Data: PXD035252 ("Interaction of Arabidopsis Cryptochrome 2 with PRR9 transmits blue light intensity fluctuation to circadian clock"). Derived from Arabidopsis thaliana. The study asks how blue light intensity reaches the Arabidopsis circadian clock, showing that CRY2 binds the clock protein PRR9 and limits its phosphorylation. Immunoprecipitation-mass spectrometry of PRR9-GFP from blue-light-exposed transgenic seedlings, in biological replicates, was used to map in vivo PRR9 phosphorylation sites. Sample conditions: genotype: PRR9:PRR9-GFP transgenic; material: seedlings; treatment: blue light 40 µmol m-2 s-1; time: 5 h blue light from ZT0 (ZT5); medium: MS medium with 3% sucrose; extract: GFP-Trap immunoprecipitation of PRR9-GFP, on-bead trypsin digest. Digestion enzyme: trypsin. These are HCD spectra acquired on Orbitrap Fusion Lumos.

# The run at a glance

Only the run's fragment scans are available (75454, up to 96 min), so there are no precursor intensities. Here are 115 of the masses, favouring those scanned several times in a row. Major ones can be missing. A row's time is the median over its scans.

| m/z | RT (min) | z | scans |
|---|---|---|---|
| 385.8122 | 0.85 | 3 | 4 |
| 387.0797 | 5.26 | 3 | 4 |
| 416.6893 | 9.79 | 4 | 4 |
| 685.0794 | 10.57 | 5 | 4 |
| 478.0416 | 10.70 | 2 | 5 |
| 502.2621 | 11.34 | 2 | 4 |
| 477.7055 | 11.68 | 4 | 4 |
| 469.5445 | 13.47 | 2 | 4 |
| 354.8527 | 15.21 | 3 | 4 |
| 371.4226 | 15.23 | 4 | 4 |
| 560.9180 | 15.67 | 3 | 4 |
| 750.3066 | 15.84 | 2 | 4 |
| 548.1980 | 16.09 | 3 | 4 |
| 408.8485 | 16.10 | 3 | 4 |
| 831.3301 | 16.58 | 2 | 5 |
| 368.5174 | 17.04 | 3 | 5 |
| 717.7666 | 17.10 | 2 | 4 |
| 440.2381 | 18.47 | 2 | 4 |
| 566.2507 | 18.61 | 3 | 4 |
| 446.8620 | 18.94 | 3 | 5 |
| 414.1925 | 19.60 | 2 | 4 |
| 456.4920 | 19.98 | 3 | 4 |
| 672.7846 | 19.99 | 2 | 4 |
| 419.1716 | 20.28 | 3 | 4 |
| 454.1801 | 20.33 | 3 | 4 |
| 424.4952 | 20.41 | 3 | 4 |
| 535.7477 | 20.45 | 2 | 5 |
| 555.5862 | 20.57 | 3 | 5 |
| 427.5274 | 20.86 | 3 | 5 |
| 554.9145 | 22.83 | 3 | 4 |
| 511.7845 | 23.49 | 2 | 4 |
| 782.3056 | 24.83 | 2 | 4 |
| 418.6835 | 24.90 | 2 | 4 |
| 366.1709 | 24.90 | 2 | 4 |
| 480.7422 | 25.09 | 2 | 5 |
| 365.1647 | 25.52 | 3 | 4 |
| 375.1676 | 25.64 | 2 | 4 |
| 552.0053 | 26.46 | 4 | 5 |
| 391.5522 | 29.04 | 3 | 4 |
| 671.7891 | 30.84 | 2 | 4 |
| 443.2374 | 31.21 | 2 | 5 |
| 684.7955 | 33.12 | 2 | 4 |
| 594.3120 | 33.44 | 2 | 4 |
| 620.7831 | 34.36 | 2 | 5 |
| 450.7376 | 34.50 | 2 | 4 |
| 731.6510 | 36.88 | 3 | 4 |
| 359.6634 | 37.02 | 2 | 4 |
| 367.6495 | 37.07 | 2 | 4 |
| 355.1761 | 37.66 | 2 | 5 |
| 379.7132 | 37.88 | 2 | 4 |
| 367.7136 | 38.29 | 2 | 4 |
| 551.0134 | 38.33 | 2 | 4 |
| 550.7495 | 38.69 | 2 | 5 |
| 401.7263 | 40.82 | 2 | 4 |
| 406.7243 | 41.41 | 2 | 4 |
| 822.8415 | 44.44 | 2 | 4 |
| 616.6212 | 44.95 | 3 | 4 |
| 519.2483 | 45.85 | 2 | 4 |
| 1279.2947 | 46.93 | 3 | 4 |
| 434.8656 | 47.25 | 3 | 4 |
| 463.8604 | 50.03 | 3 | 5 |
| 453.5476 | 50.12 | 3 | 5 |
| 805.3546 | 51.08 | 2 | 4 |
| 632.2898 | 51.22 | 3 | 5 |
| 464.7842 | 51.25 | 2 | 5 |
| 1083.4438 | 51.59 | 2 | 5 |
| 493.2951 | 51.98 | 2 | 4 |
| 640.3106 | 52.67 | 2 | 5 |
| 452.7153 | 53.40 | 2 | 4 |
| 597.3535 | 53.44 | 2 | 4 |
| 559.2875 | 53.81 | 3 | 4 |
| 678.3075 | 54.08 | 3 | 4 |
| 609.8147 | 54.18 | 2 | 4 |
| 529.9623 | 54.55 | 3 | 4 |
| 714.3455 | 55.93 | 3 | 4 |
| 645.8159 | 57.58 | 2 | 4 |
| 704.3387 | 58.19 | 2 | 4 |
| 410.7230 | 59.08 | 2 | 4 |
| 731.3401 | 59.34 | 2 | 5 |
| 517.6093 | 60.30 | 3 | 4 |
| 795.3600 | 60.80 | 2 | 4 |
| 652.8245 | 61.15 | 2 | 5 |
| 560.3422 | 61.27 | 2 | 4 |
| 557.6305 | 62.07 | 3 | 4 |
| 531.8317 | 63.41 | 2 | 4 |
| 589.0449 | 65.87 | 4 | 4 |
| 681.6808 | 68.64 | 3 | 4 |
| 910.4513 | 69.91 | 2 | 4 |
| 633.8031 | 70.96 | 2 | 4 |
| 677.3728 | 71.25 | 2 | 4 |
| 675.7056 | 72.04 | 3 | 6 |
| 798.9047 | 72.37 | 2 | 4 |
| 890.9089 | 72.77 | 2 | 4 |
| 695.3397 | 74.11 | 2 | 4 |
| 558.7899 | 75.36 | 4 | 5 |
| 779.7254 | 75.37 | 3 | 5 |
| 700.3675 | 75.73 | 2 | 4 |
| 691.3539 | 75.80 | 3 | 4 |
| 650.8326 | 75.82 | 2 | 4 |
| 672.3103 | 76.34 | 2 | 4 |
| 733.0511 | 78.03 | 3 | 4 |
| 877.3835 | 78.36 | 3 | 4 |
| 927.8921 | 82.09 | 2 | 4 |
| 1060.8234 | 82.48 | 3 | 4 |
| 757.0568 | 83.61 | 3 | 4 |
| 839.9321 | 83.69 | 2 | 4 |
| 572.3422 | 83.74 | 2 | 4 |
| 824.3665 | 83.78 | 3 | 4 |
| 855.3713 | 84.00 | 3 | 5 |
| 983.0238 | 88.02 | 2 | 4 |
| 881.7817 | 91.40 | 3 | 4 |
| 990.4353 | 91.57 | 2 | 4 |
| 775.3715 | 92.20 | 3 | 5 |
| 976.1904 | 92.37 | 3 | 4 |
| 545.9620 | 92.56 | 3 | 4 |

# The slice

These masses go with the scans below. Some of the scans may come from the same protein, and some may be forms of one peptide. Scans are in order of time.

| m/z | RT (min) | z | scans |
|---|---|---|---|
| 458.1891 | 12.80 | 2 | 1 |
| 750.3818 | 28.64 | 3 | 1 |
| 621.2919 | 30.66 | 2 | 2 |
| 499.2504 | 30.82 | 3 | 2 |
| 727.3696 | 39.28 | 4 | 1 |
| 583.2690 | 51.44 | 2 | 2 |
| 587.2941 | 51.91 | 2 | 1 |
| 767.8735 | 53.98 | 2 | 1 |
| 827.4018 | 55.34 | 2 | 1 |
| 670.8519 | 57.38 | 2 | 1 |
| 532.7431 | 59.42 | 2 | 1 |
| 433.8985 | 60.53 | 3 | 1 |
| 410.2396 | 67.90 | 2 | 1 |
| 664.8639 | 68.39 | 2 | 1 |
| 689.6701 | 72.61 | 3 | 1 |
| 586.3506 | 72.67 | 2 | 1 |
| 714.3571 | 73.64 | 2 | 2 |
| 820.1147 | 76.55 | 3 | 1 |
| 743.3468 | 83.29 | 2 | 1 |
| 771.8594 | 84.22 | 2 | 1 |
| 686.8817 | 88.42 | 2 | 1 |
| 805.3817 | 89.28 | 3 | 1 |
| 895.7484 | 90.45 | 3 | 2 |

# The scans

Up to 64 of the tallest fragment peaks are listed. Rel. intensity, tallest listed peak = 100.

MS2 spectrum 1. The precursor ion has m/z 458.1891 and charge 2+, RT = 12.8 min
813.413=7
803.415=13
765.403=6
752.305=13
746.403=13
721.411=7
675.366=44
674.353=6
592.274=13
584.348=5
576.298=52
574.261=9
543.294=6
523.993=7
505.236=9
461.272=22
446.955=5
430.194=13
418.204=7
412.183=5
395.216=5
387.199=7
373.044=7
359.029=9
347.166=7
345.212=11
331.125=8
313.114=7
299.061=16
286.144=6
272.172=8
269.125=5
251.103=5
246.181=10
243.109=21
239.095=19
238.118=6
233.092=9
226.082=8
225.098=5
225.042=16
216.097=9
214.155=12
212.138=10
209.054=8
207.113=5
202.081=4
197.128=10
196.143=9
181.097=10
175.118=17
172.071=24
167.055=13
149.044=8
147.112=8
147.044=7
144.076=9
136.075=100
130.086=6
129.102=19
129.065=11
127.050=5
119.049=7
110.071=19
Best candidate: YC[+57.0215]C[+57.0215]SPTK [0.95]
Protein: Polypyrimidine tract-binding protein homolog 3 (At1g43190, Q6ICX4)
Peaks accounted for:
813.413=7 none
803.415=13 none
765.403=6 none
752.305=13 y6
746.403=13 none
721.411=7 none
675.366=44 none
674.353=6 none
592.274=13 y5
584.348=5 none
576.298=52 none
574.261=9 y5-H2O
543.294=6 none
523.993=7 none
505.236=9 none
461.272=22 none
446.955=5 none
430.194=13 none
418.204=7 none
412.183=5 none
395.216=5 none
387.199=7 none
373.044=7 none
359.029=9 none
347.166=7 none
345.212=11 y3
331.125=8 none
313.114=7 none
299.061=16 none
286.144=6 none
272.172=8 none
269.125=5 none
251.103=5 none
246.181=10 none
243.109=21 none
239.095=19 none
238.118=6 none
233.092=9 none
226.082=8 none
225.098=5 none
225.042=16 none
216.097=9 none
214.155=12 none
212.138=10 none
209.054=8 none
207.113=5 none
202.081=4 none
197.128=10 none
196.143=9 none
181.097=10 none
175.118=17 none
172.071=24 none
167.055=13 none
149.044=8 none
147.112=8 y1
147.044=7 none
144.076=9 none
136.075=100 Y immonium
130.086=6 y1-NH3
129.102=19 y1-H2O
129.065=11 none
127.050=5 none
119.049=7 none
110.071=19 none

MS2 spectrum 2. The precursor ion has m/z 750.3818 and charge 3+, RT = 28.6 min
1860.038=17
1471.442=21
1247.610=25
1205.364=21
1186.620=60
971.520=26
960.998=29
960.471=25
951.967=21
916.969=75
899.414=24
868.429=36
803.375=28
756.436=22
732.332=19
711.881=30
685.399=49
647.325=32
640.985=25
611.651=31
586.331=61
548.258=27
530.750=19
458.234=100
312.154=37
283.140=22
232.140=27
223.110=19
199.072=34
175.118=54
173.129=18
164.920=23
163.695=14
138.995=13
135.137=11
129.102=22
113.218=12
Best candidate: ESLSPGQQHVSQNTAVKPEGR [0.99]
Protein: C-terminal binding protein AN (AN, O23702)
Peaks accounted for:
1860.038=17 none
1471.442=21 none
1247.610=25 none
1205.364=21 none
1186.620=60 y11
971.520=26 y9
960.998=29 none
960.471=25 y18^2
951.967=21 y18-NH3^2
916.969=75 y17^2
899.414=24 none
868.429=36 y16^2
803.375=28 none
756.436=22 y7
732.332=19 none
711.881=30 y13^2
685.399=49 y6
647.325=32 int PGQQHV
640.985=25 none
611.651=31 none
586.331=61 y5
548.258=27 int PGQQH
530.750=19 none
458.234=100 y4
312.154=37 b3-H2O
283.140=22 int PGQ
232.140=27 y2
223.110=19 none
199.072=34 b2-H2O
175.118=54 y1
173.129=18 none
164.920=23 none
163.695=14 none
138.995=13 none
135.137=11 none
129.102=22 none
113.218=12 none

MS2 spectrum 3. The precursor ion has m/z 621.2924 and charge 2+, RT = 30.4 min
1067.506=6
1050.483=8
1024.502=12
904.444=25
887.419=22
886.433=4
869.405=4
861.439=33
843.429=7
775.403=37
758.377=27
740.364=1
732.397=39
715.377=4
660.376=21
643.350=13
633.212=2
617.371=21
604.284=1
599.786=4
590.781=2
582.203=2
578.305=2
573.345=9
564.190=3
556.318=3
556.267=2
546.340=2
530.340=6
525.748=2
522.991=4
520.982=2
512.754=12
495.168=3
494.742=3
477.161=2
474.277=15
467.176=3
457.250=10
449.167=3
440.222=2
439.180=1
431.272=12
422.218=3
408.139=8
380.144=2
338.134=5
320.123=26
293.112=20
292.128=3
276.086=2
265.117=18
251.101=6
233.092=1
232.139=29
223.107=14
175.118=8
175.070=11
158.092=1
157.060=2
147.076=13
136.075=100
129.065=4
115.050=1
Best candidate: not identified

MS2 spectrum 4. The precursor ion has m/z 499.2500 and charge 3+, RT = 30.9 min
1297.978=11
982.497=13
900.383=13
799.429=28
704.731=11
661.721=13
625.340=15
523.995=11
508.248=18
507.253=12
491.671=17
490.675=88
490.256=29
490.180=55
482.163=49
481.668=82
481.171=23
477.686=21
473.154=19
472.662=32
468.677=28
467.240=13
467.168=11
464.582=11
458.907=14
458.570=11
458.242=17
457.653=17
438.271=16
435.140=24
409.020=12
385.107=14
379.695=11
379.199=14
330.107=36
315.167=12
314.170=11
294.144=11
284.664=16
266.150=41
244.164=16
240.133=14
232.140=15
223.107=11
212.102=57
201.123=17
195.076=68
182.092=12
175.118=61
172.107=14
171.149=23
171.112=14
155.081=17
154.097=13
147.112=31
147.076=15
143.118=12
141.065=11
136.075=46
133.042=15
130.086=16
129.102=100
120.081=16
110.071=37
Best candidate: unidentified

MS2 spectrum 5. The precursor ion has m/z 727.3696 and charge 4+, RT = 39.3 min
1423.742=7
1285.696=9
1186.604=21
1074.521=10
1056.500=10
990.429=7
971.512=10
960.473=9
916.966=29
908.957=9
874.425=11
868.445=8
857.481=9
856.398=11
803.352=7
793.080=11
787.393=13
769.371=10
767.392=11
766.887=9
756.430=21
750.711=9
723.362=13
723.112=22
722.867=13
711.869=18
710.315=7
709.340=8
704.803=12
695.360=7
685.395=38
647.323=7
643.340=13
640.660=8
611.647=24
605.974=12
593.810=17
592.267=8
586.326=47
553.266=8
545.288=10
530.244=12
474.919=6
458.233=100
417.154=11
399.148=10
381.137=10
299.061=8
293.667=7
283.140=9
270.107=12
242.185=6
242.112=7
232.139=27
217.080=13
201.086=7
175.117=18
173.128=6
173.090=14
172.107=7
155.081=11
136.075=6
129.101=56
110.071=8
Against scan 2, the neutral mass is about 657.33 Da heavier. Shared peaks include that scan's y6, y7, y9, y11, y13^2, y16^2, y17^2 and y18^2.
Best candidate: EASELKESLSPGQQHVSQNTAVKPEGR [0.99]
Protein: C-terminal binding protein AN (AN, O23702)
Peaks accounted for:
1423.742=7 none
1285.696=9 y12
1186.604=21 y11
1074.521=10 b10
1056.500=10 b10-H2O
990.429=7 none
971.512=10 y9
960.473=9 y18^2
916.966=29 y17^2
908.957=9 none
874.425=11 b8
868.445=8 y16^2
857.481=9 y8
856.398=11 b8-H2O
803.352=7 none
793.080=11 y22^3
787.393=13 b7
769.371=10 b7-H2O
767.392=11 y14-NH3^2
766.887=9 y14-H2O^2
756.430=21 y7
750.711=9 none
723.362=13 parent-NH3^4 iso1
723.112=22 parent-NH3^4
722.867=13 parent-H2O^4
711.869=18 y13^2
710.315=7 none
709.340=8 none
704.803=12 none
695.360=7 none
685.395=38 y6
647.323=7 int PGQQHV
643.340=13 y12^2
640.660=8 y18^3
611.647=24 y17^3
605.974=12 none
593.810=17 y11^2
592.267=8 none
586.326=47 y5
553.266=8 none
545.288=10 none
530.244=12 b5
474.919=6 y13^3
458.233=100 y4
417.154=11 b4
399.148=10 b4-H2O
381.137=10 none
299.061=8 none
293.667=7 y5^2
283.140=9 int PGQ
270.107=12 b3-H2O
242.185=6 int LK
242.112=7 int SPG
232.139=27 y2
217.080=13 int SE
201.086=7 b2
175.117=18 y1
173.128=6 none
173.090=14 a2
172.107=7 none
155.081=11 int PG
136.075=6 none
129.101=56 none
110.071=8 H immonium

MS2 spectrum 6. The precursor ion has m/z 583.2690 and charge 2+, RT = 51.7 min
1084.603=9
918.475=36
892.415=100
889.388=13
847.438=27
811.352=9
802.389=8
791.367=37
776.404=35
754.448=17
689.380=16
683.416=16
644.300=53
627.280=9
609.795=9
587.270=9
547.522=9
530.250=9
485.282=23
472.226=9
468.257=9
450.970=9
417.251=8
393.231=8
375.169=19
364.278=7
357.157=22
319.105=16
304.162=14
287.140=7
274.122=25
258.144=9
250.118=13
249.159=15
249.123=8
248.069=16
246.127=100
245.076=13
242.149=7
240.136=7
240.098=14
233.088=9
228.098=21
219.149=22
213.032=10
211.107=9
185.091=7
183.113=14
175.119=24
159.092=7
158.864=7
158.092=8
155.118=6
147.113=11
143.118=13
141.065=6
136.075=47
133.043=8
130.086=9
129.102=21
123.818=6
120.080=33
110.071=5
Best candidate: C[+57.0215]LTFGGPEER [0.99]
Protein: Pumilio homolog 1 (APUM1, Q9ZW07) (or a close relative)
Peaks accounted for:
1084.603=9 none
918.475=36 none
892.415=100 y8
889.388=13 none
847.438=27 none
811.352=9 none
802.389=8 none
791.367=37 y7
776.404=35 none
754.448=17 none
689.380=16 none
683.416=16 none
644.300=53 y6
627.280=9 none
609.795=9 none
587.270=9 none
547.522=9 none
530.250=9 none
485.282=23 none
472.226=9 none
468.257=9 none
450.970=9 none
417.251=8 none
393.231=8 none
375.169=19 b3
364.278=7 none
357.157=22 b3-H2O
319.105=16 none
304.162=14 y2
287.140=7 none
274.122=25 b2
258.144=9 none
250.118=13 none
249.159=15 none
249.123=8 int TF
248.069=16 none
246.127=100 a2
245.076=13 none
242.149=7 none
240.136=7 none
240.098=14 none
233.088=9 none
228.098=21 none
219.149=22 none
213.032=10 none
211.107=9 none
185.091=7 none
183.113=14 none
175.119=24 y1
159.092=7 none
158.864=7 none
158.092=8 y1-NH3
155.118=6 none
147.113=11 none
143.118=13 none
141.065=6 none
136.075=47 none
133.043=8 a1
130.086=9 none
129.102=21 none
123.818=6 none
120.080=33 F immonium
110.071=5 none

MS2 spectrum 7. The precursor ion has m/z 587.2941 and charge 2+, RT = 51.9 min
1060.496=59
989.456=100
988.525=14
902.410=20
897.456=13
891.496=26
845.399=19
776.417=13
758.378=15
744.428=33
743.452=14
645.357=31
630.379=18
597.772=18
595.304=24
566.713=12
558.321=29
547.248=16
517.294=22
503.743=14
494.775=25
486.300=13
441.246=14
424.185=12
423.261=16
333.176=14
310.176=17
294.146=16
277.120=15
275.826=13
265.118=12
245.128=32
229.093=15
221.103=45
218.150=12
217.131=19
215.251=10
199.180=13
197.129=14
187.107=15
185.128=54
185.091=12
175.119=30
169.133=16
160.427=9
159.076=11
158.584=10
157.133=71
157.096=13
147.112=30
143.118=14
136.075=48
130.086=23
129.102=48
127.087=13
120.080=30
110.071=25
Best candidate: IASGSYGDLYK [0.99]
Protein: Serine/threonine-protein kinase STY46 (STY46, F4JTP5)
Peaks accounted for:
1060.496=59 y10
989.456=100 y9
988.525=14 none
902.410=20 y8
897.456=13 none
891.496=26 none
845.399=19 y7
776.417=13 none
758.378=15 y6
744.428=33 none
743.452=14 none
645.357=31 none
630.379=18 none
597.772=18 none
595.304=24 y5
566.713=12 none
558.321=29 none
547.248=16 none
517.294=22 none
503.743=14 none
494.775=25 none
486.300=13 none
441.246=14 none
424.185=12 none
423.261=16 y3
333.176=14 none
310.176=17 y2
294.146=16 none
277.120=15 none
275.826=13 none
265.118=12 none
245.128=32 none
229.093=15 none
221.103=45 none
218.150=12 none
217.131=19 none
215.251=10 none
199.180=13 none
197.129=14 none
187.107=15 none
185.128=54 b2
185.091=12 none
175.119=30 none
169.133=16 none
160.427=9 none
159.076=11 none
158.584=10 none
157.133=71 a2
157.096=13 none
147.112=30 y1
143.118=14 none
136.075=48 Y immonium
130.086=23 y1-NH3
129.102=48 y1-H2O
127.087=13 none
120.080=30 none
110.071=25 none

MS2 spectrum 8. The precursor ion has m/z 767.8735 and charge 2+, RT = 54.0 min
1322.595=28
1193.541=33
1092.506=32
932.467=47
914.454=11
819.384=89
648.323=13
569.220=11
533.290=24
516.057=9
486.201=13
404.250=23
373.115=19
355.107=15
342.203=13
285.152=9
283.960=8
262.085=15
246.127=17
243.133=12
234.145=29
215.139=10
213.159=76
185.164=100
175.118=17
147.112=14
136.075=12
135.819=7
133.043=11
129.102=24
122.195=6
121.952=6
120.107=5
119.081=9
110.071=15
Best candidate: VLETC[+57.0215]LGNDEGISK [0.99]
Protein: E3 ubiquitin-protein ligase PRT6 (PRT6, F4KCC2)
Peaks accounted for:
1322.595=28 y12
1193.541=33 y11
1092.506=32 y10
932.467=47 y9
914.454=11 y9-H2O
819.384=89 y8
648.323=13 y6
569.220=11 none
533.290=24 y5
516.057=9 none
486.201=13 none
404.250=23 y4
373.115=19 none
355.107=15 none
342.203=13 b3
285.152=9 none
283.960=8 none
262.085=15 int TC[+57.0215]
246.127=17 none
243.133=12 int LE
234.145=29 y2
215.139=10 int LE-CO
213.159=76 b2
185.164=100 a2
175.118=17 none
147.112=14 y1
136.075=12 none
135.819=7 none
133.043=11 C(cam) immonium
129.102=24 y1-H2O
122.195=6 none
121.952=6 none
120.107=5 none
119.081=9 none
110.071=15 none

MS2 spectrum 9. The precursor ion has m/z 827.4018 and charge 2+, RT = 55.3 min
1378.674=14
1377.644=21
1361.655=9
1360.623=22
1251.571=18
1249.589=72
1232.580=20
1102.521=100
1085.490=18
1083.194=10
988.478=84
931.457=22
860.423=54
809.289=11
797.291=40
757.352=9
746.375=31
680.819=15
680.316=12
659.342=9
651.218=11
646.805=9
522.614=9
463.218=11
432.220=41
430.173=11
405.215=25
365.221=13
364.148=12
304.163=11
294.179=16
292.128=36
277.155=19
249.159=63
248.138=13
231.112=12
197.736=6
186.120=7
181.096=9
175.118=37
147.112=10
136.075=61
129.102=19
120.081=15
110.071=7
Best candidate: IYQFNGANSNIQER [0.99]
Protein: Villin-2 (VLN2, O81644) (or a close relative)
Peaks accounted for:
1378.674=14 none
1377.644=21 y12
1361.655=9 none
1360.623=22 y12-NH3
1251.571=18 none
1249.589=72 y11
1232.580=20 y11-NH3
1102.521=100 y10
1085.490=18 y10-NH3
1083.194=10 none
988.478=84 y9
931.457=22 y8
860.423=54 y7
809.289=11 none
797.291=40 none
757.352=9 none
746.375=31 y6
680.819=15 y12-NH3^2
680.316=12 y12-H2O^2
659.342=9 y5
651.218=11 none
646.805=9 none
522.614=9 none
463.218=11 none
432.220=41 y3
430.173=11 none
405.215=25 b3
365.221=13 none
364.148=12 none
304.163=11 y2
294.179=16 none
292.128=36 int YQ
277.155=19 b2
249.159=63 a2
248.138=13 none
231.112=12 none
197.736=6 none
186.120=7 none
181.096=9 none
175.118=37 y1
147.112=10 none
136.075=61 Y immonium
129.102=19 none
120.081=15 F immonium
110.071=7 none

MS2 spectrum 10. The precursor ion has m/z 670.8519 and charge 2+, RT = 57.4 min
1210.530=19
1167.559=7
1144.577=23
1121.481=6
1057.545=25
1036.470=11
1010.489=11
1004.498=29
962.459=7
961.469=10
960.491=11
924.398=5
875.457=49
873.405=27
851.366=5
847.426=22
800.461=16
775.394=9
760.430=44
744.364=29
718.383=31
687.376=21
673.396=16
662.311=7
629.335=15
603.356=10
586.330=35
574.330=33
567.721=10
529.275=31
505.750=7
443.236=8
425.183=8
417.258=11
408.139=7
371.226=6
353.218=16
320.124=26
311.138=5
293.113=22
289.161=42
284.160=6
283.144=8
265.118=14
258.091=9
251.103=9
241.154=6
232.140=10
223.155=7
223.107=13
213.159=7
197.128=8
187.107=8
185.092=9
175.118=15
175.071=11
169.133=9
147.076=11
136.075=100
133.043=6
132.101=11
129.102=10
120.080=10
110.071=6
Best candidate: VPSPC[+57.0215]LTPIGSGR [0.99]
Protein: Pumilio homolog 1 (APUM1, Q9ZW07) (or a close relative)
Peaks accounted for:
1210.530=19 none
1167.559=7 none
1144.577=23 y11
1121.481=6 none
1057.545=25 y10
1036.470=11 none
1010.489=11 none
1004.498=29 none
962.459=7 none
961.469=10 none
960.491=11 y9
924.398=5 none
875.457=49 none
873.405=27 none
851.366=5 none
847.426=22 none
800.461=16 y8
775.394=9 none
760.430=44 none
744.364=29 none
718.383=31 none
687.376=21 y7
673.396=16 none
662.311=7 none
629.335=15 none
603.356=10 none
586.330=35 y6
574.330=33 none
567.721=10 none
529.275=31 y10^2
505.750=7 none
443.236=8 none
425.183=8 none
417.258=11 none
408.139=7 none
371.226=6 none
353.218=16 none
320.124=26 none
311.138=5 none
293.113=22 none
289.161=42 none
284.160=6 b3
283.144=8 none
265.118=14 none
258.091=9 none
251.103=9 none
241.154=6 none
232.140=10 y2
223.155=7 none
223.107=13 none
213.159=7 none
197.128=8 b2
187.107=8 none
185.092=9 none
175.118=15 y1
175.071=11 none
169.133=9 a2
147.076=11 none
136.075=100 none
133.043=6 C(cam) immonium
132.101=11 none
129.102=10 none
120.080=10 none
110.071=6 none

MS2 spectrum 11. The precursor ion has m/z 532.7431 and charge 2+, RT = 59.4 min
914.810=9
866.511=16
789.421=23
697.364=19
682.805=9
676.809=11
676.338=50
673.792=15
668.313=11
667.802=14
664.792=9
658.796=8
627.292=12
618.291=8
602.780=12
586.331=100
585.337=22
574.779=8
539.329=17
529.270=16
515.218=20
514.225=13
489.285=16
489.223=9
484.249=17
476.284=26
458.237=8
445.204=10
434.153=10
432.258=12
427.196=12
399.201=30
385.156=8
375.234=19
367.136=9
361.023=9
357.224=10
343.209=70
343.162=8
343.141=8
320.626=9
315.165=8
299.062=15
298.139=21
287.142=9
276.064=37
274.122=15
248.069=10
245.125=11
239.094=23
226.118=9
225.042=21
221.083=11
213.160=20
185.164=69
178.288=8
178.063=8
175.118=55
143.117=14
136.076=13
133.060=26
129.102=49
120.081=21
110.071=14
Best candidate: DC[+57.0215]LFADPAR [0.99]
Protein: Probable galactinol--sucrose galactosyltransferase 6 (RFS6, Q8RX87) (or a close relative)
Peaks accounted for:
914.810=9 none
866.511=16 none
789.421=23 y7
697.364=19 none
682.805=9 none
676.809=11 none
676.338=50 y6
673.792=15 none
668.313=11 none
667.802=14 none
664.792=9 none
658.796=8 none
627.292=12 none
618.291=8 none
602.780=12 none
586.331=100 none
585.337=22 none
574.779=8 none
539.329=17 none
529.270=16 y5
515.218=20 none
514.225=13 none
489.285=16 none
489.223=9 none
484.249=17 none
476.284=26 none
458.237=8 y4
445.204=10 none
434.153=10 none
432.258=12 none
427.196=12 none
399.201=30 none
385.156=8 none
375.234=19 none
367.136=9 none
361.023=9 none
357.224=10 none
343.209=70 y3
343.162=8 none
343.141=8 none
320.626=9 none
315.165=8 none
299.062=15 none
298.139=21 none
287.142=9 none
276.064=37 b2
274.122=15 none
248.069=10 a2
245.125=11 none
239.094=23 none
226.118=9 none
225.042=21 none
221.083=11 none
213.160=20 none
185.164=69 none
178.288=8 none
178.063=8 none
175.118=55 y1
143.117=14 none
136.076=13 none
133.060=26 none
129.102=49 none
120.081=21 F immonium
110.071=14 none

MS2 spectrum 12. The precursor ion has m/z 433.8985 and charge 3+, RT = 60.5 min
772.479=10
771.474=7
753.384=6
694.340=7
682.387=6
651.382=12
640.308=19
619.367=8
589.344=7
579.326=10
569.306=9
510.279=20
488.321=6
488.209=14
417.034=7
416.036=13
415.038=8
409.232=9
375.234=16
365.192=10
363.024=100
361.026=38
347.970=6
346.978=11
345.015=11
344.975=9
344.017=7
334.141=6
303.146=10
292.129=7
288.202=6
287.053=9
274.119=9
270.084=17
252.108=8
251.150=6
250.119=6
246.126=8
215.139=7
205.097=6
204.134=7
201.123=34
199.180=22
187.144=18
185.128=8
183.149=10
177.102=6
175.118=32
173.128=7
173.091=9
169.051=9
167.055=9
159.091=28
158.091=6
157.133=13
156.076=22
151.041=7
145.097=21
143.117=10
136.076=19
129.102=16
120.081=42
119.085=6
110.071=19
Best candidate: LNHLQDGFSLR [0.99]
Protein: Lysine-specific demethylase JMJ14 (JMJ14, Q8GUI6)
Peaks accounted for:
772.479=10 none
771.474=7 none
753.384=6 none
694.340=7 none
682.387=6 none
651.382=12 none
640.308=19 none
619.367=8 none
589.344=7 none
579.326=10 y5
569.306=9 none
510.279=20 none
488.321=6 none
488.209=14 none
417.034=7 none
416.036=13 none
415.038=8 none
409.232=9 none
375.234=16 y3
365.192=10 b3
363.024=100 none
361.026=38 none
347.970=6 none
346.978=11 none
345.015=11 none
344.975=9 none
344.017=7 none
334.141=6 none
303.146=10 none
292.129=7 none
288.202=6 y2
287.053=9 none
274.119=9 none
270.084=17 none
252.108=8 none
251.150=6 none
250.119=6 none
246.126=8 none
215.139=7 none
205.097=6 none
204.134=7 none
201.123=34 none
199.180=22 none
187.144=18 none
185.128=8 none
183.149=10 none
177.102=6 none
175.118=32 y1
173.128=7 none
173.091=9 none
169.051=9 none
167.055=9 none
159.091=28 none
158.091=6 y1-NH3
157.133=13 none
156.076=22 none
151.041=7 none
145.097=21 none
143.117=10 none
136.076=19 none
129.102=16 none
120.081=42 F immonium
119.085=6 none
110.071=19 H immonium

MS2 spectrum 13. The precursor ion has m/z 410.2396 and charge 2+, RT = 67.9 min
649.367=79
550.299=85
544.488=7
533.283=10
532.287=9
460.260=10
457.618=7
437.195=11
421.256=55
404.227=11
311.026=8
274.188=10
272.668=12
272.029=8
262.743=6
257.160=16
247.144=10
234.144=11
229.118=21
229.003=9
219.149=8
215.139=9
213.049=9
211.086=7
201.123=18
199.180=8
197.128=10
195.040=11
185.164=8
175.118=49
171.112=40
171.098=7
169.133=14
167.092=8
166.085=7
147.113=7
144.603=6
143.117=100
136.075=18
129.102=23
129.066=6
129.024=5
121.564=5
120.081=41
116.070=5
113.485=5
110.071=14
Best candidate: GLVEFVR [0.95]
Protein: E3 ubiquitin-protein ligase PRT6 (PRT6, F4KCC2)
Peaks accounted for:
649.367=79 y5
550.299=85 y4
544.488=7 none
533.283=10 none
532.287=9 y4-H2O
460.260=10 none
457.618=7 none
437.195=11 none
421.256=55 y3
404.227=11 y3-NH3
311.026=8 none
274.188=10 y2
272.668=12 none
272.029=8 none
262.743=6 none
257.160=16 y2-NH3
247.144=10 int FV
234.144=11 none
229.118=21 int VE
229.003=9 none
219.149=8 int FV-CO
215.139=9 none
213.049=9 none
211.086=7 none
201.123=18 int VE-CO
199.180=8 none
197.128=10 none
195.040=11 none
185.164=8 none
175.118=49 y1
171.112=40 b2
171.098=7 none
169.133=14 none
167.092=8 none
166.085=7 none
147.113=7 none
144.603=6 none
143.117=100 a2
136.075=18 none
129.102=23 none
129.066=6 none
129.024=5 none
121.564=5 none
120.081=41 F immonium
116.070=5 none
113.485=5 none
110.071=14 none

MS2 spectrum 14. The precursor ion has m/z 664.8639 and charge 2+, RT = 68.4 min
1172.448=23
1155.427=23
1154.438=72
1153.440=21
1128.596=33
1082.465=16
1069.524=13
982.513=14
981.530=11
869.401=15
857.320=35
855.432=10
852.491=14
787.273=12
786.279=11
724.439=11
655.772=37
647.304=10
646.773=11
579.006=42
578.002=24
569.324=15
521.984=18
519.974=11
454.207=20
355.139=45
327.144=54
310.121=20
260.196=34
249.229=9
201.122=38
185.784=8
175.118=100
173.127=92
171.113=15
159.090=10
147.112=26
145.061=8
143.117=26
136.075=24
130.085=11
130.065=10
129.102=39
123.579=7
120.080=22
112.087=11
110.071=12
Best candidate: TVFEGAHIVDLK [0.99]
Protein: E3 ubiquitin-protein ligase PRT6 (PRT6, F4KCC2)
Peaks accounted for:
1172.448=23 none
1155.427=23 none
1154.438=72 none
1153.440=21 none
1128.596=33 y10
1082.465=16 none
1069.524=13 b10
982.513=14 none
981.530=11 y9
869.401=15 none
857.320=35 none
855.432=10 b8
852.491=14 y8
787.273=12 none
786.279=11 none
724.439=11 none
655.772=37 none
647.304=10 none
646.773=11 none
579.006=42 none
578.002=24 none
569.324=15 none
521.984=18 none
519.974=11 none
454.207=20 none
355.139=45 none
327.144=54 none
310.121=20 none
260.196=34 y2
249.229=9 none
201.122=38 b2
185.784=8 none
175.118=100 none
173.127=92 a2
171.113=15 none
159.090=10 none
147.112=26 y1
145.061=8 none
143.117=26 none
136.075=24 none
130.085=11 y1-NH3
130.065=10 none
129.102=39 y1-H2O
123.579=7 none
120.080=22 F immonium
112.087=11 none
110.071=12 H immonium

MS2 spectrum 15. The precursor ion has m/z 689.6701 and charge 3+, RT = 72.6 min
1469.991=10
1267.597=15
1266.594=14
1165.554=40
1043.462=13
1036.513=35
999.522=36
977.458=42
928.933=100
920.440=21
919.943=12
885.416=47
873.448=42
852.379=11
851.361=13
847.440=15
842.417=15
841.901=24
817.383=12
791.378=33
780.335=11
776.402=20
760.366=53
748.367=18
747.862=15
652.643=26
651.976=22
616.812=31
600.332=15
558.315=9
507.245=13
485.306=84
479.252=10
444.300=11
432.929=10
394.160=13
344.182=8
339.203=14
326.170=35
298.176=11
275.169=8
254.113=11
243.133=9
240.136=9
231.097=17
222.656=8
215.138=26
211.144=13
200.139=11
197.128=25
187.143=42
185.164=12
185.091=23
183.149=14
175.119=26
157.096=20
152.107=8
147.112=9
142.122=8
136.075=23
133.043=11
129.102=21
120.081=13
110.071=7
Best candidate: IPSSTSFDNLETESDRLR [0.99]
Protein: 4-alpha-glucanotransferase DPE1, chloroplastic/amyloplastic (DPE1, Q9LV91)
Peaks accounted for:
1469.991=10 none
1267.597=15 none
1266.594=14 none
1165.554=40 none
1043.462=13 none
1036.513=35 none
999.522=36 none
977.458=42 y17^2
928.933=100 y16^2
920.440=21 none
919.943=12 none
885.416=47 y15^2
873.448=42 none
852.379=11 none
851.361=13 none
847.440=15 none
842.417=15 none
841.901=24 y14^2
817.383=12 none
791.378=33 y13^2
780.335=11 none
776.402=20 none
760.366=53 none
748.367=18 y12^2 iso1
747.862=15 y12^2
652.643=26 none
651.976=22 y17^3
616.812=31 y10^2
600.332=15 none
558.315=9 none
507.245=13 none
485.306=84 none
479.252=10 none
444.300=11 y3
432.929=10 none
394.160=13 none
344.182=8 int LET
339.203=14 none
326.170=35 int LET-H2O
298.176=11 b3
275.169=8 none
254.113=11 none
243.133=9 none
240.136=9 none
231.097=17 none
222.656=8 y3^2
215.138=26 none
211.144=13 b2
200.139=11 none
197.128=25 none
187.143=42 none
185.164=12 none
185.091=23 none
183.149=14 a2
175.119=26 y1
157.096=20 none
152.107=8 none
147.112=9 none
142.122=8 none
136.075=23 none
133.043=11 none
129.102=21 none
120.081=13 F immonium
110.071=7 none

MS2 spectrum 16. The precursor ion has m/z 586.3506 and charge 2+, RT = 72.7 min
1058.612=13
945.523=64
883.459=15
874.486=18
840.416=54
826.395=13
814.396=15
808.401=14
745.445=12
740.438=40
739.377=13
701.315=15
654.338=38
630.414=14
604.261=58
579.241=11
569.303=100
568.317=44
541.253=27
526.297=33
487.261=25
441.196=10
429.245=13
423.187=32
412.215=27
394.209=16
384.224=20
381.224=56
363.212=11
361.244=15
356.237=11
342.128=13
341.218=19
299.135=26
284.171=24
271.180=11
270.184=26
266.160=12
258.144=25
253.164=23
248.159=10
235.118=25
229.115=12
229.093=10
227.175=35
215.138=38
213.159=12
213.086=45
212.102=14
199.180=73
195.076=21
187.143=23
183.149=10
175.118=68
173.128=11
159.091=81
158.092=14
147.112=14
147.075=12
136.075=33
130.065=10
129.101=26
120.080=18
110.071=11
Best candidate: IIAEDLGVITK [0.99]
Protein: 4-alpha-glucanotransferase DPE1, chloroplastic/amyloplastic (DPE1, Q9LV91)
Peaks accounted for:
1058.612=13 y10
945.523=64 y9
883.459=15 none
874.486=18 y8
840.416=54 none
826.395=13 none
814.396=15 none
808.401=14 none
745.445=12 y7
740.438=40 none
739.377=13 none
701.315=15 none
654.338=38 none
630.414=14 y6
604.261=58 none
579.241=11 none
569.303=100 none
568.317=44 none
541.253=27 none
526.297=33 none
487.261=25 none
441.196=10 none
429.245=13 none
423.187=32 none
412.215=27 none
394.209=16 none
384.224=20 none
381.224=56 none
363.212=11 none
361.244=15 y3
356.237=11 none
342.128=13 none
341.218=19 none
299.135=26 none
284.171=24 none
271.180=11 none
270.184=26 none
266.160=12 none
258.144=25 none
253.164=23 none
248.159=10 y2
235.118=25 none
229.115=12 none
229.093=10 none
227.175=35 b2
215.138=38 none
213.159=12 none
213.086=45 none
212.102=14 none
199.180=73 a2
195.076=21 none
187.143=23 none
183.149=10 none
175.118=68 none
173.128=11 none
159.091=81 none
158.092=14 none
147.112=14 y1
147.075=12 none
136.075=33 none
130.065=10 none
129.101=26 y1-H2O
120.080=18 none
110.071=11 none

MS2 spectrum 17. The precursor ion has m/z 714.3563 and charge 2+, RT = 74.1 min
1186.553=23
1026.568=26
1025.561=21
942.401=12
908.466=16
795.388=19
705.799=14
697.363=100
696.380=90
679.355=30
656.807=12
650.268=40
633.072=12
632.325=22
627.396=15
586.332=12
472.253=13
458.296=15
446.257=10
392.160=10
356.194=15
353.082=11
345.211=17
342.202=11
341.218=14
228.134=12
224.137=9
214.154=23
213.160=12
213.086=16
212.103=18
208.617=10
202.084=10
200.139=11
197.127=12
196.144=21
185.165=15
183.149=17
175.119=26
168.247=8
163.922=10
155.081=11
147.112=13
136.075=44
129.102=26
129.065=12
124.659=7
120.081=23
Best candidate: QIYDLYGEEGLK [0.98]
Protein: J domain-containing protein (AN1_LOCUS15129, A0A654FIA4)
Peaks accounted for:
1186.553=23 y10
1026.568=26 none
1025.561=21 none
942.401=12 none
908.466=16 y8
795.388=19 y7
705.799=14 none
697.363=100 none
696.380=90 none
679.355=30 none
656.807=12 none
650.268=40 none
633.072=12 none
632.325=22 y6
627.396=15 none
586.332=12 none
472.253=13 none
458.296=15 none
446.257=10 y4
392.160=10 none
356.194=15 none
353.082=11 none
345.211=17 none
342.202=11 none
341.218=14 none
228.134=12 none
224.137=9 b2-H2O
214.154=23 a2
213.160=12 none
213.086=16 none
212.103=18 none
208.617=10 none
202.084=10 none
200.139=11 none
197.127=12 none
196.144=21 none
185.165=15 none
183.149=17 none
175.119=26 none
168.247=8 none
163.922=10 none
155.081=11 none
147.112=13 y1
136.075=44 Y immonium
129.102=26 y1-H2O
129.065=12 none
124.659=7 none
120.081=23 none

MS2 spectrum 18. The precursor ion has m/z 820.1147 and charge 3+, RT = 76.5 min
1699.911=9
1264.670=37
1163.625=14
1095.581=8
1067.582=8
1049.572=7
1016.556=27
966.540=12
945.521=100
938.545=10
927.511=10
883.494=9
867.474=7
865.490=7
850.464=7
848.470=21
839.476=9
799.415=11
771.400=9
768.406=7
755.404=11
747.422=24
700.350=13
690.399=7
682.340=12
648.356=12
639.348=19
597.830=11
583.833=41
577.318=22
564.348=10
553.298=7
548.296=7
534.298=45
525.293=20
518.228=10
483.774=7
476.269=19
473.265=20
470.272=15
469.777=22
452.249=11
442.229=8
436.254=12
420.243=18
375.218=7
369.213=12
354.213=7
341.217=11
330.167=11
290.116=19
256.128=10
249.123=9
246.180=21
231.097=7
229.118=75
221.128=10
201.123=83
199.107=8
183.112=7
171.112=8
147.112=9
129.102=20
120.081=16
Best candidate: VETGMIKPGMVVTVAPTGLTTEVK [0.75]
Peaks accounted for:
1699.911=9 y17
1264.670=37 none
1163.625=14 none
1095.581=8 none
1067.582=8 none
1049.572=7 none
1016.556=27 y10
966.540=12 none
945.521=100 y9
938.545=10 none
927.511=10 y9-H2O
883.494=9 none
867.474=7 none
865.490=7 none
850.464=7 y17^2
848.470=21 y8
839.476=9 none
799.415=11 none
771.400=9 none
768.406=7 none
755.404=11 none
747.422=24 y7
700.350=13 none
690.399=7 y6
682.340=12 none
648.356=12 none
639.348=19 none
597.830=11 none
583.833=41 none
577.318=22 y5
564.348=10 none
553.298=7 none
548.296=7 none
534.298=45 none
525.293=20 none
518.228=10 b5
483.774=7 none
476.269=19 y4
473.265=20 y9^2
470.272=15 none
469.777=22 none
452.249=11 none
442.229=8 none
436.254=12 none
420.243=18 none
375.218=7 y3
369.213=12 int TVAP
354.213=7 none
341.217=11 none
330.167=11 b3
290.116=19 int TGM
256.128=10 int PTG
249.123=9 none
246.180=21 y2
231.097=7 int ET
229.118=75 b2
221.128=10 none
201.123=83 a2
199.107=8 int PT
183.112=7 none
171.112=8 int VA
147.112=9 y1
129.102=20 y1-H2O
120.081=16 none

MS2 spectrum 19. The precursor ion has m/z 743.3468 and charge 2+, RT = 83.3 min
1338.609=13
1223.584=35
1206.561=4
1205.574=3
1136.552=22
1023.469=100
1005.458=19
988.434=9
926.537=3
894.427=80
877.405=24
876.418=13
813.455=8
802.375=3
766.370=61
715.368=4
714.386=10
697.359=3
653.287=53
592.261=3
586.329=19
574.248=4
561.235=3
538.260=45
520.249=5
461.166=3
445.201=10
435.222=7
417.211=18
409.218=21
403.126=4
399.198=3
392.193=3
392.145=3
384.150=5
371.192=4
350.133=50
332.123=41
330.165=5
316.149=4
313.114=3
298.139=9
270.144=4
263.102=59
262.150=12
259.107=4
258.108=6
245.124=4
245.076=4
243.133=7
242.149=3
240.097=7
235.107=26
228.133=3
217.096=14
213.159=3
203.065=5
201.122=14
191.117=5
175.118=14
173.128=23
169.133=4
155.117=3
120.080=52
Best candidate: FDSLEQLDEFSR [0.99]
Protein: Cytochrome b559 subunit alpha (psbE, P56779)
Peaks accounted for:
1338.609=13 y11
1223.584=35 y10
1206.561=4 y10-NH3
1205.574=3 y10-H2O
1136.552=22 y9
1023.469=100 y8
1005.458=19 y8-H2O
988.434=9 none
926.537=3 none
894.427=80 y7
877.405=24 y7-NH3
876.418=13 y7-H2O
813.455=8 none
802.375=3 none
766.370=61 y6
715.368=4 none
714.386=10 none
697.359=3 none
653.287=53 y5
592.261=3 b5
586.329=19 none
574.248=4 b5-H2O
561.235=3 none
538.260=45 y4
520.249=5 y4-H2O
461.166=3 none
445.201=10 none
435.222=7 none
417.211=18 none
409.218=21 y3
403.126=4 none
399.198=3 none
392.193=3 y3-NH3
392.145=3 int DEF
384.150=5 none
371.192=4 int LEQ
350.133=50 b3
332.123=41 b3-H2O
330.165=5 int SLE
316.149=4 int DSL
313.114=3 none
298.139=9 int DSL-H2O
270.144=4 none
263.102=59 b2
262.150=12 y2
259.107=4 none
258.108=6 int EQ
245.124=4 y2-NH3
245.076=4 int DE
243.133=7 int LE
242.149=3 int QL
240.097=7 int EQ-H2O
235.107=26 a2
228.133=3 none
217.096=14 none
213.159=3 none
203.065=5 int DS
201.122=14 int SL
191.117=5 none
175.118=14 y1
173.128=23 int SL-CO
169.133=4 none
155.117=3 none
120.080=52 F immonium

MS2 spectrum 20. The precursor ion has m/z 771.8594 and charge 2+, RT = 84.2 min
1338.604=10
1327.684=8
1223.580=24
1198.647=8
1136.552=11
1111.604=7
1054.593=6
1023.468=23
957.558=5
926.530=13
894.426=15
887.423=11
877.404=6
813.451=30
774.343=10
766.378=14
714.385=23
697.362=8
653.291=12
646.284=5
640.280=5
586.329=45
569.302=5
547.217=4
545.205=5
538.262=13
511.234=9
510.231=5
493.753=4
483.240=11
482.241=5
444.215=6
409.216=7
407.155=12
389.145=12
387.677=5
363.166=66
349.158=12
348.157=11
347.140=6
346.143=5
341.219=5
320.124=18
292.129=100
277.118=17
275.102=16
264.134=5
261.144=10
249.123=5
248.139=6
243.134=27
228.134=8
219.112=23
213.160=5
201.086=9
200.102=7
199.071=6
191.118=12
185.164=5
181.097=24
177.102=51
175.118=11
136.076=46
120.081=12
Compared with scan 19, this peptide measures about 57.03 Da heavier. The peaks in common include that scan's y4, y5, y6, y7, y8, y9, y10 and y11. Moved by the same mass: scan 19's b2 to 320.124, b3 to 407.155.
Best candidate: [+57.0215]-FDSLEQLDEFSR [0.85]
Protein: Cytochrome b559 subunit alpha (psbE, P56779)
Peaks accounted for:
1338.604=10 y11
1327.684=8 none
1223.580=24 y10
1198.647=8 none
1136.552=11 y9
1111.604=7 none
1054.593=6 none
1023.468=23 y8
957.558=5 none
926.530=13 none
894.426=15 y7
887.423=11 none
877.404=6 y7-NH3
813.451=30 none
774.343=10 none
766.378=14 y6
714.385=23 none
697.362=8 none
653.291=12 y5
646.284=5 none
640.280=5 none
586.329=45 none
569.302=5 none
547.217=4 none
545.205=5 none
538.262=13 y4
511.234=9 none
510.231=5 none
493.753=4 none
483.240=11 none
482.241=5 none
444.215=6 none
409.216=7 y3
407.155=12 b3
389.145=12 b3-H2O
387.677=5 none
363.166=66 none
349.158=12 none
348.157=11 none
347.140=6 none
346.143=5 none
341.219=5 none
320.124=18 b2
292.129=100 a2
277.118=17 none
275.102=16 none
264.134=5 none
261.144=10 none
249.123=5 none
248.139=6 none
243.134=27 none
228.134=8 none
219.112=23 none
213.160=5 none
201.086=9 none
200.102=7 none
199.071=6 none
191.118=12 none
185.164=5 none
181.097=24 none
177.102=51 a1
175.118=11 y1
136.076=46 none
120.081=12 F immonium

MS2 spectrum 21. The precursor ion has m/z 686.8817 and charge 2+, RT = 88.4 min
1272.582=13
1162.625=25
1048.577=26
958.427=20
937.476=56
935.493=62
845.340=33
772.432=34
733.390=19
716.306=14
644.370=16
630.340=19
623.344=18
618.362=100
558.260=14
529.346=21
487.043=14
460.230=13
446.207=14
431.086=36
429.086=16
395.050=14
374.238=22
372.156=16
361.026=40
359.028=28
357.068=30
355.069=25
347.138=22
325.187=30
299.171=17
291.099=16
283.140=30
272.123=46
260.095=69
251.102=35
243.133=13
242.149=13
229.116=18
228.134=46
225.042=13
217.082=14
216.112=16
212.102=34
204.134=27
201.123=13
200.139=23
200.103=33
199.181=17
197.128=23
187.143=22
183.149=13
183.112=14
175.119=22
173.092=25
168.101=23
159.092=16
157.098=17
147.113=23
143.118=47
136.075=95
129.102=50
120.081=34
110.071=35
Best candidate: LPNLYQDLLQR [0.99]
Protein: E3 ubiquitin-protein ligase PRT6 (PRT6, F4KCC2)
Peaks accounted for:
1272.582=13 none
1162.625=25 y9
1048.577=26 y8
958.427=20 none
937.476=56 none
935.493=62 y7
845.340=33 none
772.432=34 y6
733.390=19 none
716.306=14 none
644.370=16 y5
630.340=19 y10^2
623.344=18 none
618.362=100 none
558.260=14 none
529.346=21 y4
487.043=14 none
460.230=13 none
446.207=14 none
431.086=36 none
429.086=16 none
395.050=14 none
374.238=22 none
372.156=16 none
361.026=40 none
359.028=28 none
357.068=30 none
355.069=25 none
347.138=22 none
325.187=30 b3
299.171=17 none
291.099=16 none
283.140=30 none
272.123=46 none
260.095=69 none
251.102=35 none
243.133=13 none
242.149=13 none
229.116=18 none
228.134=46 none
225.042=13 none
217.082=14 none
216.112=16 none
212.102=34 none
204.134=27 none
201.123=13 none
200.139=23 none
200.103=33 none
199.181=17 none
197.128=23 none
187.143=22 none
183.149=13 a2
183.112=14 none
175.119=22 y1
173.092=25 none
168.101=23 none
159.092=16 none
157.098=17 none
147.113=23 none
143.118=47 none
136.075=95 Y immonium
129.102=50 none
120.081=34 none
110.071=35 none

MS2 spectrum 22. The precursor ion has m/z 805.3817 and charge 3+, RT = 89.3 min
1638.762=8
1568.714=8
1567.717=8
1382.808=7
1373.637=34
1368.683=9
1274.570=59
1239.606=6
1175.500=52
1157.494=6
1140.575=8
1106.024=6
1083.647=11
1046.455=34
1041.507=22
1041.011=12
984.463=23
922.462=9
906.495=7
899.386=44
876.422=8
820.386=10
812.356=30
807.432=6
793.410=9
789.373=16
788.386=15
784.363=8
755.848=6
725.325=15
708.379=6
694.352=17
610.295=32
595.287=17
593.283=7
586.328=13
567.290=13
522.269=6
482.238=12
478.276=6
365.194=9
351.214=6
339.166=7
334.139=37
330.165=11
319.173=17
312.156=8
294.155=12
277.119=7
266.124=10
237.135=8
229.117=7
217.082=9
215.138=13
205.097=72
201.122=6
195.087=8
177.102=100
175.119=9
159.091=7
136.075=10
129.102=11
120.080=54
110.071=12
Best candidate: GFELSEIAGHVVEFSSDQYGSR [0.99]
Protein: Pumilio homolog 1 (APUM1, Q9ZW07) (or a close relative)
Peaks accounted for:
1638.762=8 y15
1568.714=8 y14 iso1
1567.717=8 y14
1382.808=7 none
1373.637=34 y12
1368.683=9 b13
1274.570=59 y11
1239.606=6 none
1175.500=52 y10
1157.494=6 y10-H2O
1140.575=8 b11
1106.024=6 none
1083.647=11 none
1046.455=34 y9
1041.507=22 b10
1041.011=12 y19^2
984.463=23 y18^2
922.462=9 none
906.495=7 none
899.386=44 y8
876.422=8 y16^2
820.386=10 none
812.356=30 y7
807.432=6 none
793.410=9 none
789.373=16 none
788.386=15 none
784.363=8 y14^2
755.848=6 y13^2
725.325=15 y6
708.379=6 none
694.352=17 none
610.295=32 y5
595.287=17 none
593.283=7 none
586.328=13 none
567.290=13 none
522.269=6 none
482.238=12 y4
478.276=6 none
365.194=9 int AGHV
351.214=6 none
339.166=7 none
334.139=37 b3
330.165=11 int ELS
319.173=17 y3
312.156=8 int ELS-H2O
294.155=12 int GHV
277.119=7 int FE
266.124=10 int AGH
237.135=8 int HV
229.117=7 int VE
217.082=9 int SE
215.138=13 none
205.097=72 b2
201.122=6 int LS
195.087=8 int GH
177.102=100 a2
175.119=9 y1
159.091=7 none
136.075=10 Y immonium
129.102=11 none
120.080=54 F immonium
110.071=12 H immonium

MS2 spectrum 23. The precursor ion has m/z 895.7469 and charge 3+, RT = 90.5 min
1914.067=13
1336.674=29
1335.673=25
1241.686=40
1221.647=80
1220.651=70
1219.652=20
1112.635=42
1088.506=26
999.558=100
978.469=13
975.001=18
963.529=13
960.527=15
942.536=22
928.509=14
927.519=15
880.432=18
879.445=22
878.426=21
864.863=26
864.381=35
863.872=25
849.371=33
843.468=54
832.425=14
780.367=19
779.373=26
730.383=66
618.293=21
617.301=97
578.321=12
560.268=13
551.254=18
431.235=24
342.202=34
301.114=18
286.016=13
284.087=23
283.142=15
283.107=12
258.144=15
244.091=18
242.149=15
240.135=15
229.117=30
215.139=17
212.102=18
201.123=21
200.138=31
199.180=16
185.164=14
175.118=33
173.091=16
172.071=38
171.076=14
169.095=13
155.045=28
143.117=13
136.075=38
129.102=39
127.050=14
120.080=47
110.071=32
Best candidate: GNEDSSFGDDYEKEIGVLLGEQQR [0.99]
Protein: Pumilio homolog 1 (APUM1, Q9ZW07) (or a close relative)
Peaks accounted for:
1914.067=13 none
1336.674=29 none
1335.673=25 none
1241.686=40 y11
1221.647=80 none
1220.651=70 none
1219.652=20 none
1112.635=42 y10
1088.506=26 none
999.558=100 y9
978.469=13 none
975.001=18 none
963.529=13 none
960.527=15 none
942.536=22 y8
928.509=14 none
927.519=15 none
880.432=18 none
879.445=22 none
878.426=21 none
864.863=26 none
864.381=35 none
863.872=25 none
849.371=33 none
843.468=54 y7
832.425=14 none
780.367=19 none
779.373=26 none
730.383=66 y6
618.293=21 none
617.301=97 y5
578.321=12 none
560.268=13 none
551.254=18 none
431.235=24 y3
342.202=34 none
301.114=18 b3
286.016=13 none
284.087=23 b3-NH3
283.142=15 none
283.107=12 b3-H2O
258.144=15 int EK
244.091=18 int NE
242.149=15 none
240.135=15 int EK-H2O
229.117=30 none
215.139=17 none
212.102=18 none
201.123=21 none
200.138=31 none
199.180=16 none
185.164=14 none
175.118=33 y1
173.091=16 none
172.071=38 b2
171.076=14 none
169.095=13 none
155.045=28 b2-NH3
143.117=13 none
136.075=38 Y immonium
129.102=39 none
127.050=14 none
120.080=47 F immonium
110.071=32 none

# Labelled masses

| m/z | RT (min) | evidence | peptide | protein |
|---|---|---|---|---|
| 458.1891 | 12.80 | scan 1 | YC[+57.0215]C[+57.0215]SPTK | At1g43190 |
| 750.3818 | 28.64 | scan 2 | ESLSPGQQHVSQNTAVKPEGR | AN |
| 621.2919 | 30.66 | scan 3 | not assigned | - |
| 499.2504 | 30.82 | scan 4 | not assigned | - |
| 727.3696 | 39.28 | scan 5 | EASELKESLSPGQQHVSQNTAVKPEGR | AN |
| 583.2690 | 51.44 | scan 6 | C[+57.0215]LTFGGPEER | APUM1 (or a close relative) |
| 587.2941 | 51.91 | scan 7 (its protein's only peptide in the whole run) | IASGSYGDLYK | STY46 (rests on one peptide) |
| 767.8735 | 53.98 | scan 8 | VLETC[+57.0215]LGNDEGISK | PRT6 |
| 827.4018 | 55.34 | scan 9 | IYQFNGANSNIQER | VLN2 (or a close relative) |
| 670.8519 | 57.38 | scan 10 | VPSPC[+57.0215]LTPIGSGR | APUM1 (or a close relative) |
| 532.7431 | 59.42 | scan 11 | DC[+57.0215]LFADPAR | RFS6 (or a close relative) |
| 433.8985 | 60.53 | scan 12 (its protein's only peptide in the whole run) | LNHLQDGFSLR | JMJ14 (rests on one peptide) |
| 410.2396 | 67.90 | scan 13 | GLVEFVR | PRT6 |
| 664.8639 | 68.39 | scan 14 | TVFEGAHIVDLK | PRT6 |
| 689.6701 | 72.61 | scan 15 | IPSSTSFDNLETESDRLR | DPE1 |
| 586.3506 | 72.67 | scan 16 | IIAEDLGVITK | DPE1 |
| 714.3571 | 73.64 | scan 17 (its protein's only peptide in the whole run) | QIYDLYGEEGLK | J domain-containing protein (A0A654FIA4) (rests on one peptide) |
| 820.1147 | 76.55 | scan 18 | VETGMIKPGMVVTVAPTGLTTEVK (uncertain) | - |
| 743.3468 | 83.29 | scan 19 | FDSLEQLDEFSR | psbE |
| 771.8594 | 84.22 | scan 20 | [+57.0215]-FDSLEQLDEFSR | psbE |
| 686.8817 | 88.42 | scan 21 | LPNLYQDLLQR | PRT6 |
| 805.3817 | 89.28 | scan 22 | GFELSEIAGHVVEFSSDQYGSR | APUM1 (or a close relative) |
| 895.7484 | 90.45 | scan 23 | GNEDSSFGDDYEKEIGVLLGEQQR | APUM1 (or a close relative) |

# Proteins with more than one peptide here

- Scans 2 and 5: 2 peptides of C-terminal binding protein AN (AN, O23702). These scans cover residues 389-415 of its 636 residues.
- Scans 6, 10, 22 and 23: 4 peptides of Pumilio homolog 1 (APUM1, Q9ZW07). These scans cover residues 13-36, 270-282, 625-646 and 868-877 of its 968 residues. Each could also come from a close relative.
- Scans 8, 13, 14 and 21: 4 peptides of E3 ubiquitin-protein ligase PRT6 (PRT6, F4KCC2). These scans cover residues 37-43, 564-577, 1419-1430 and 1867-1877 of its 2006 residues.
- Scans 15 and 16: 2 peptides of 4-alpha-glucanotransferase DPE1, chloroplastic/amyloplastic (DPE1, Q9LV91). These scans cover residues 417-427 and 550-567 of its 576 residues.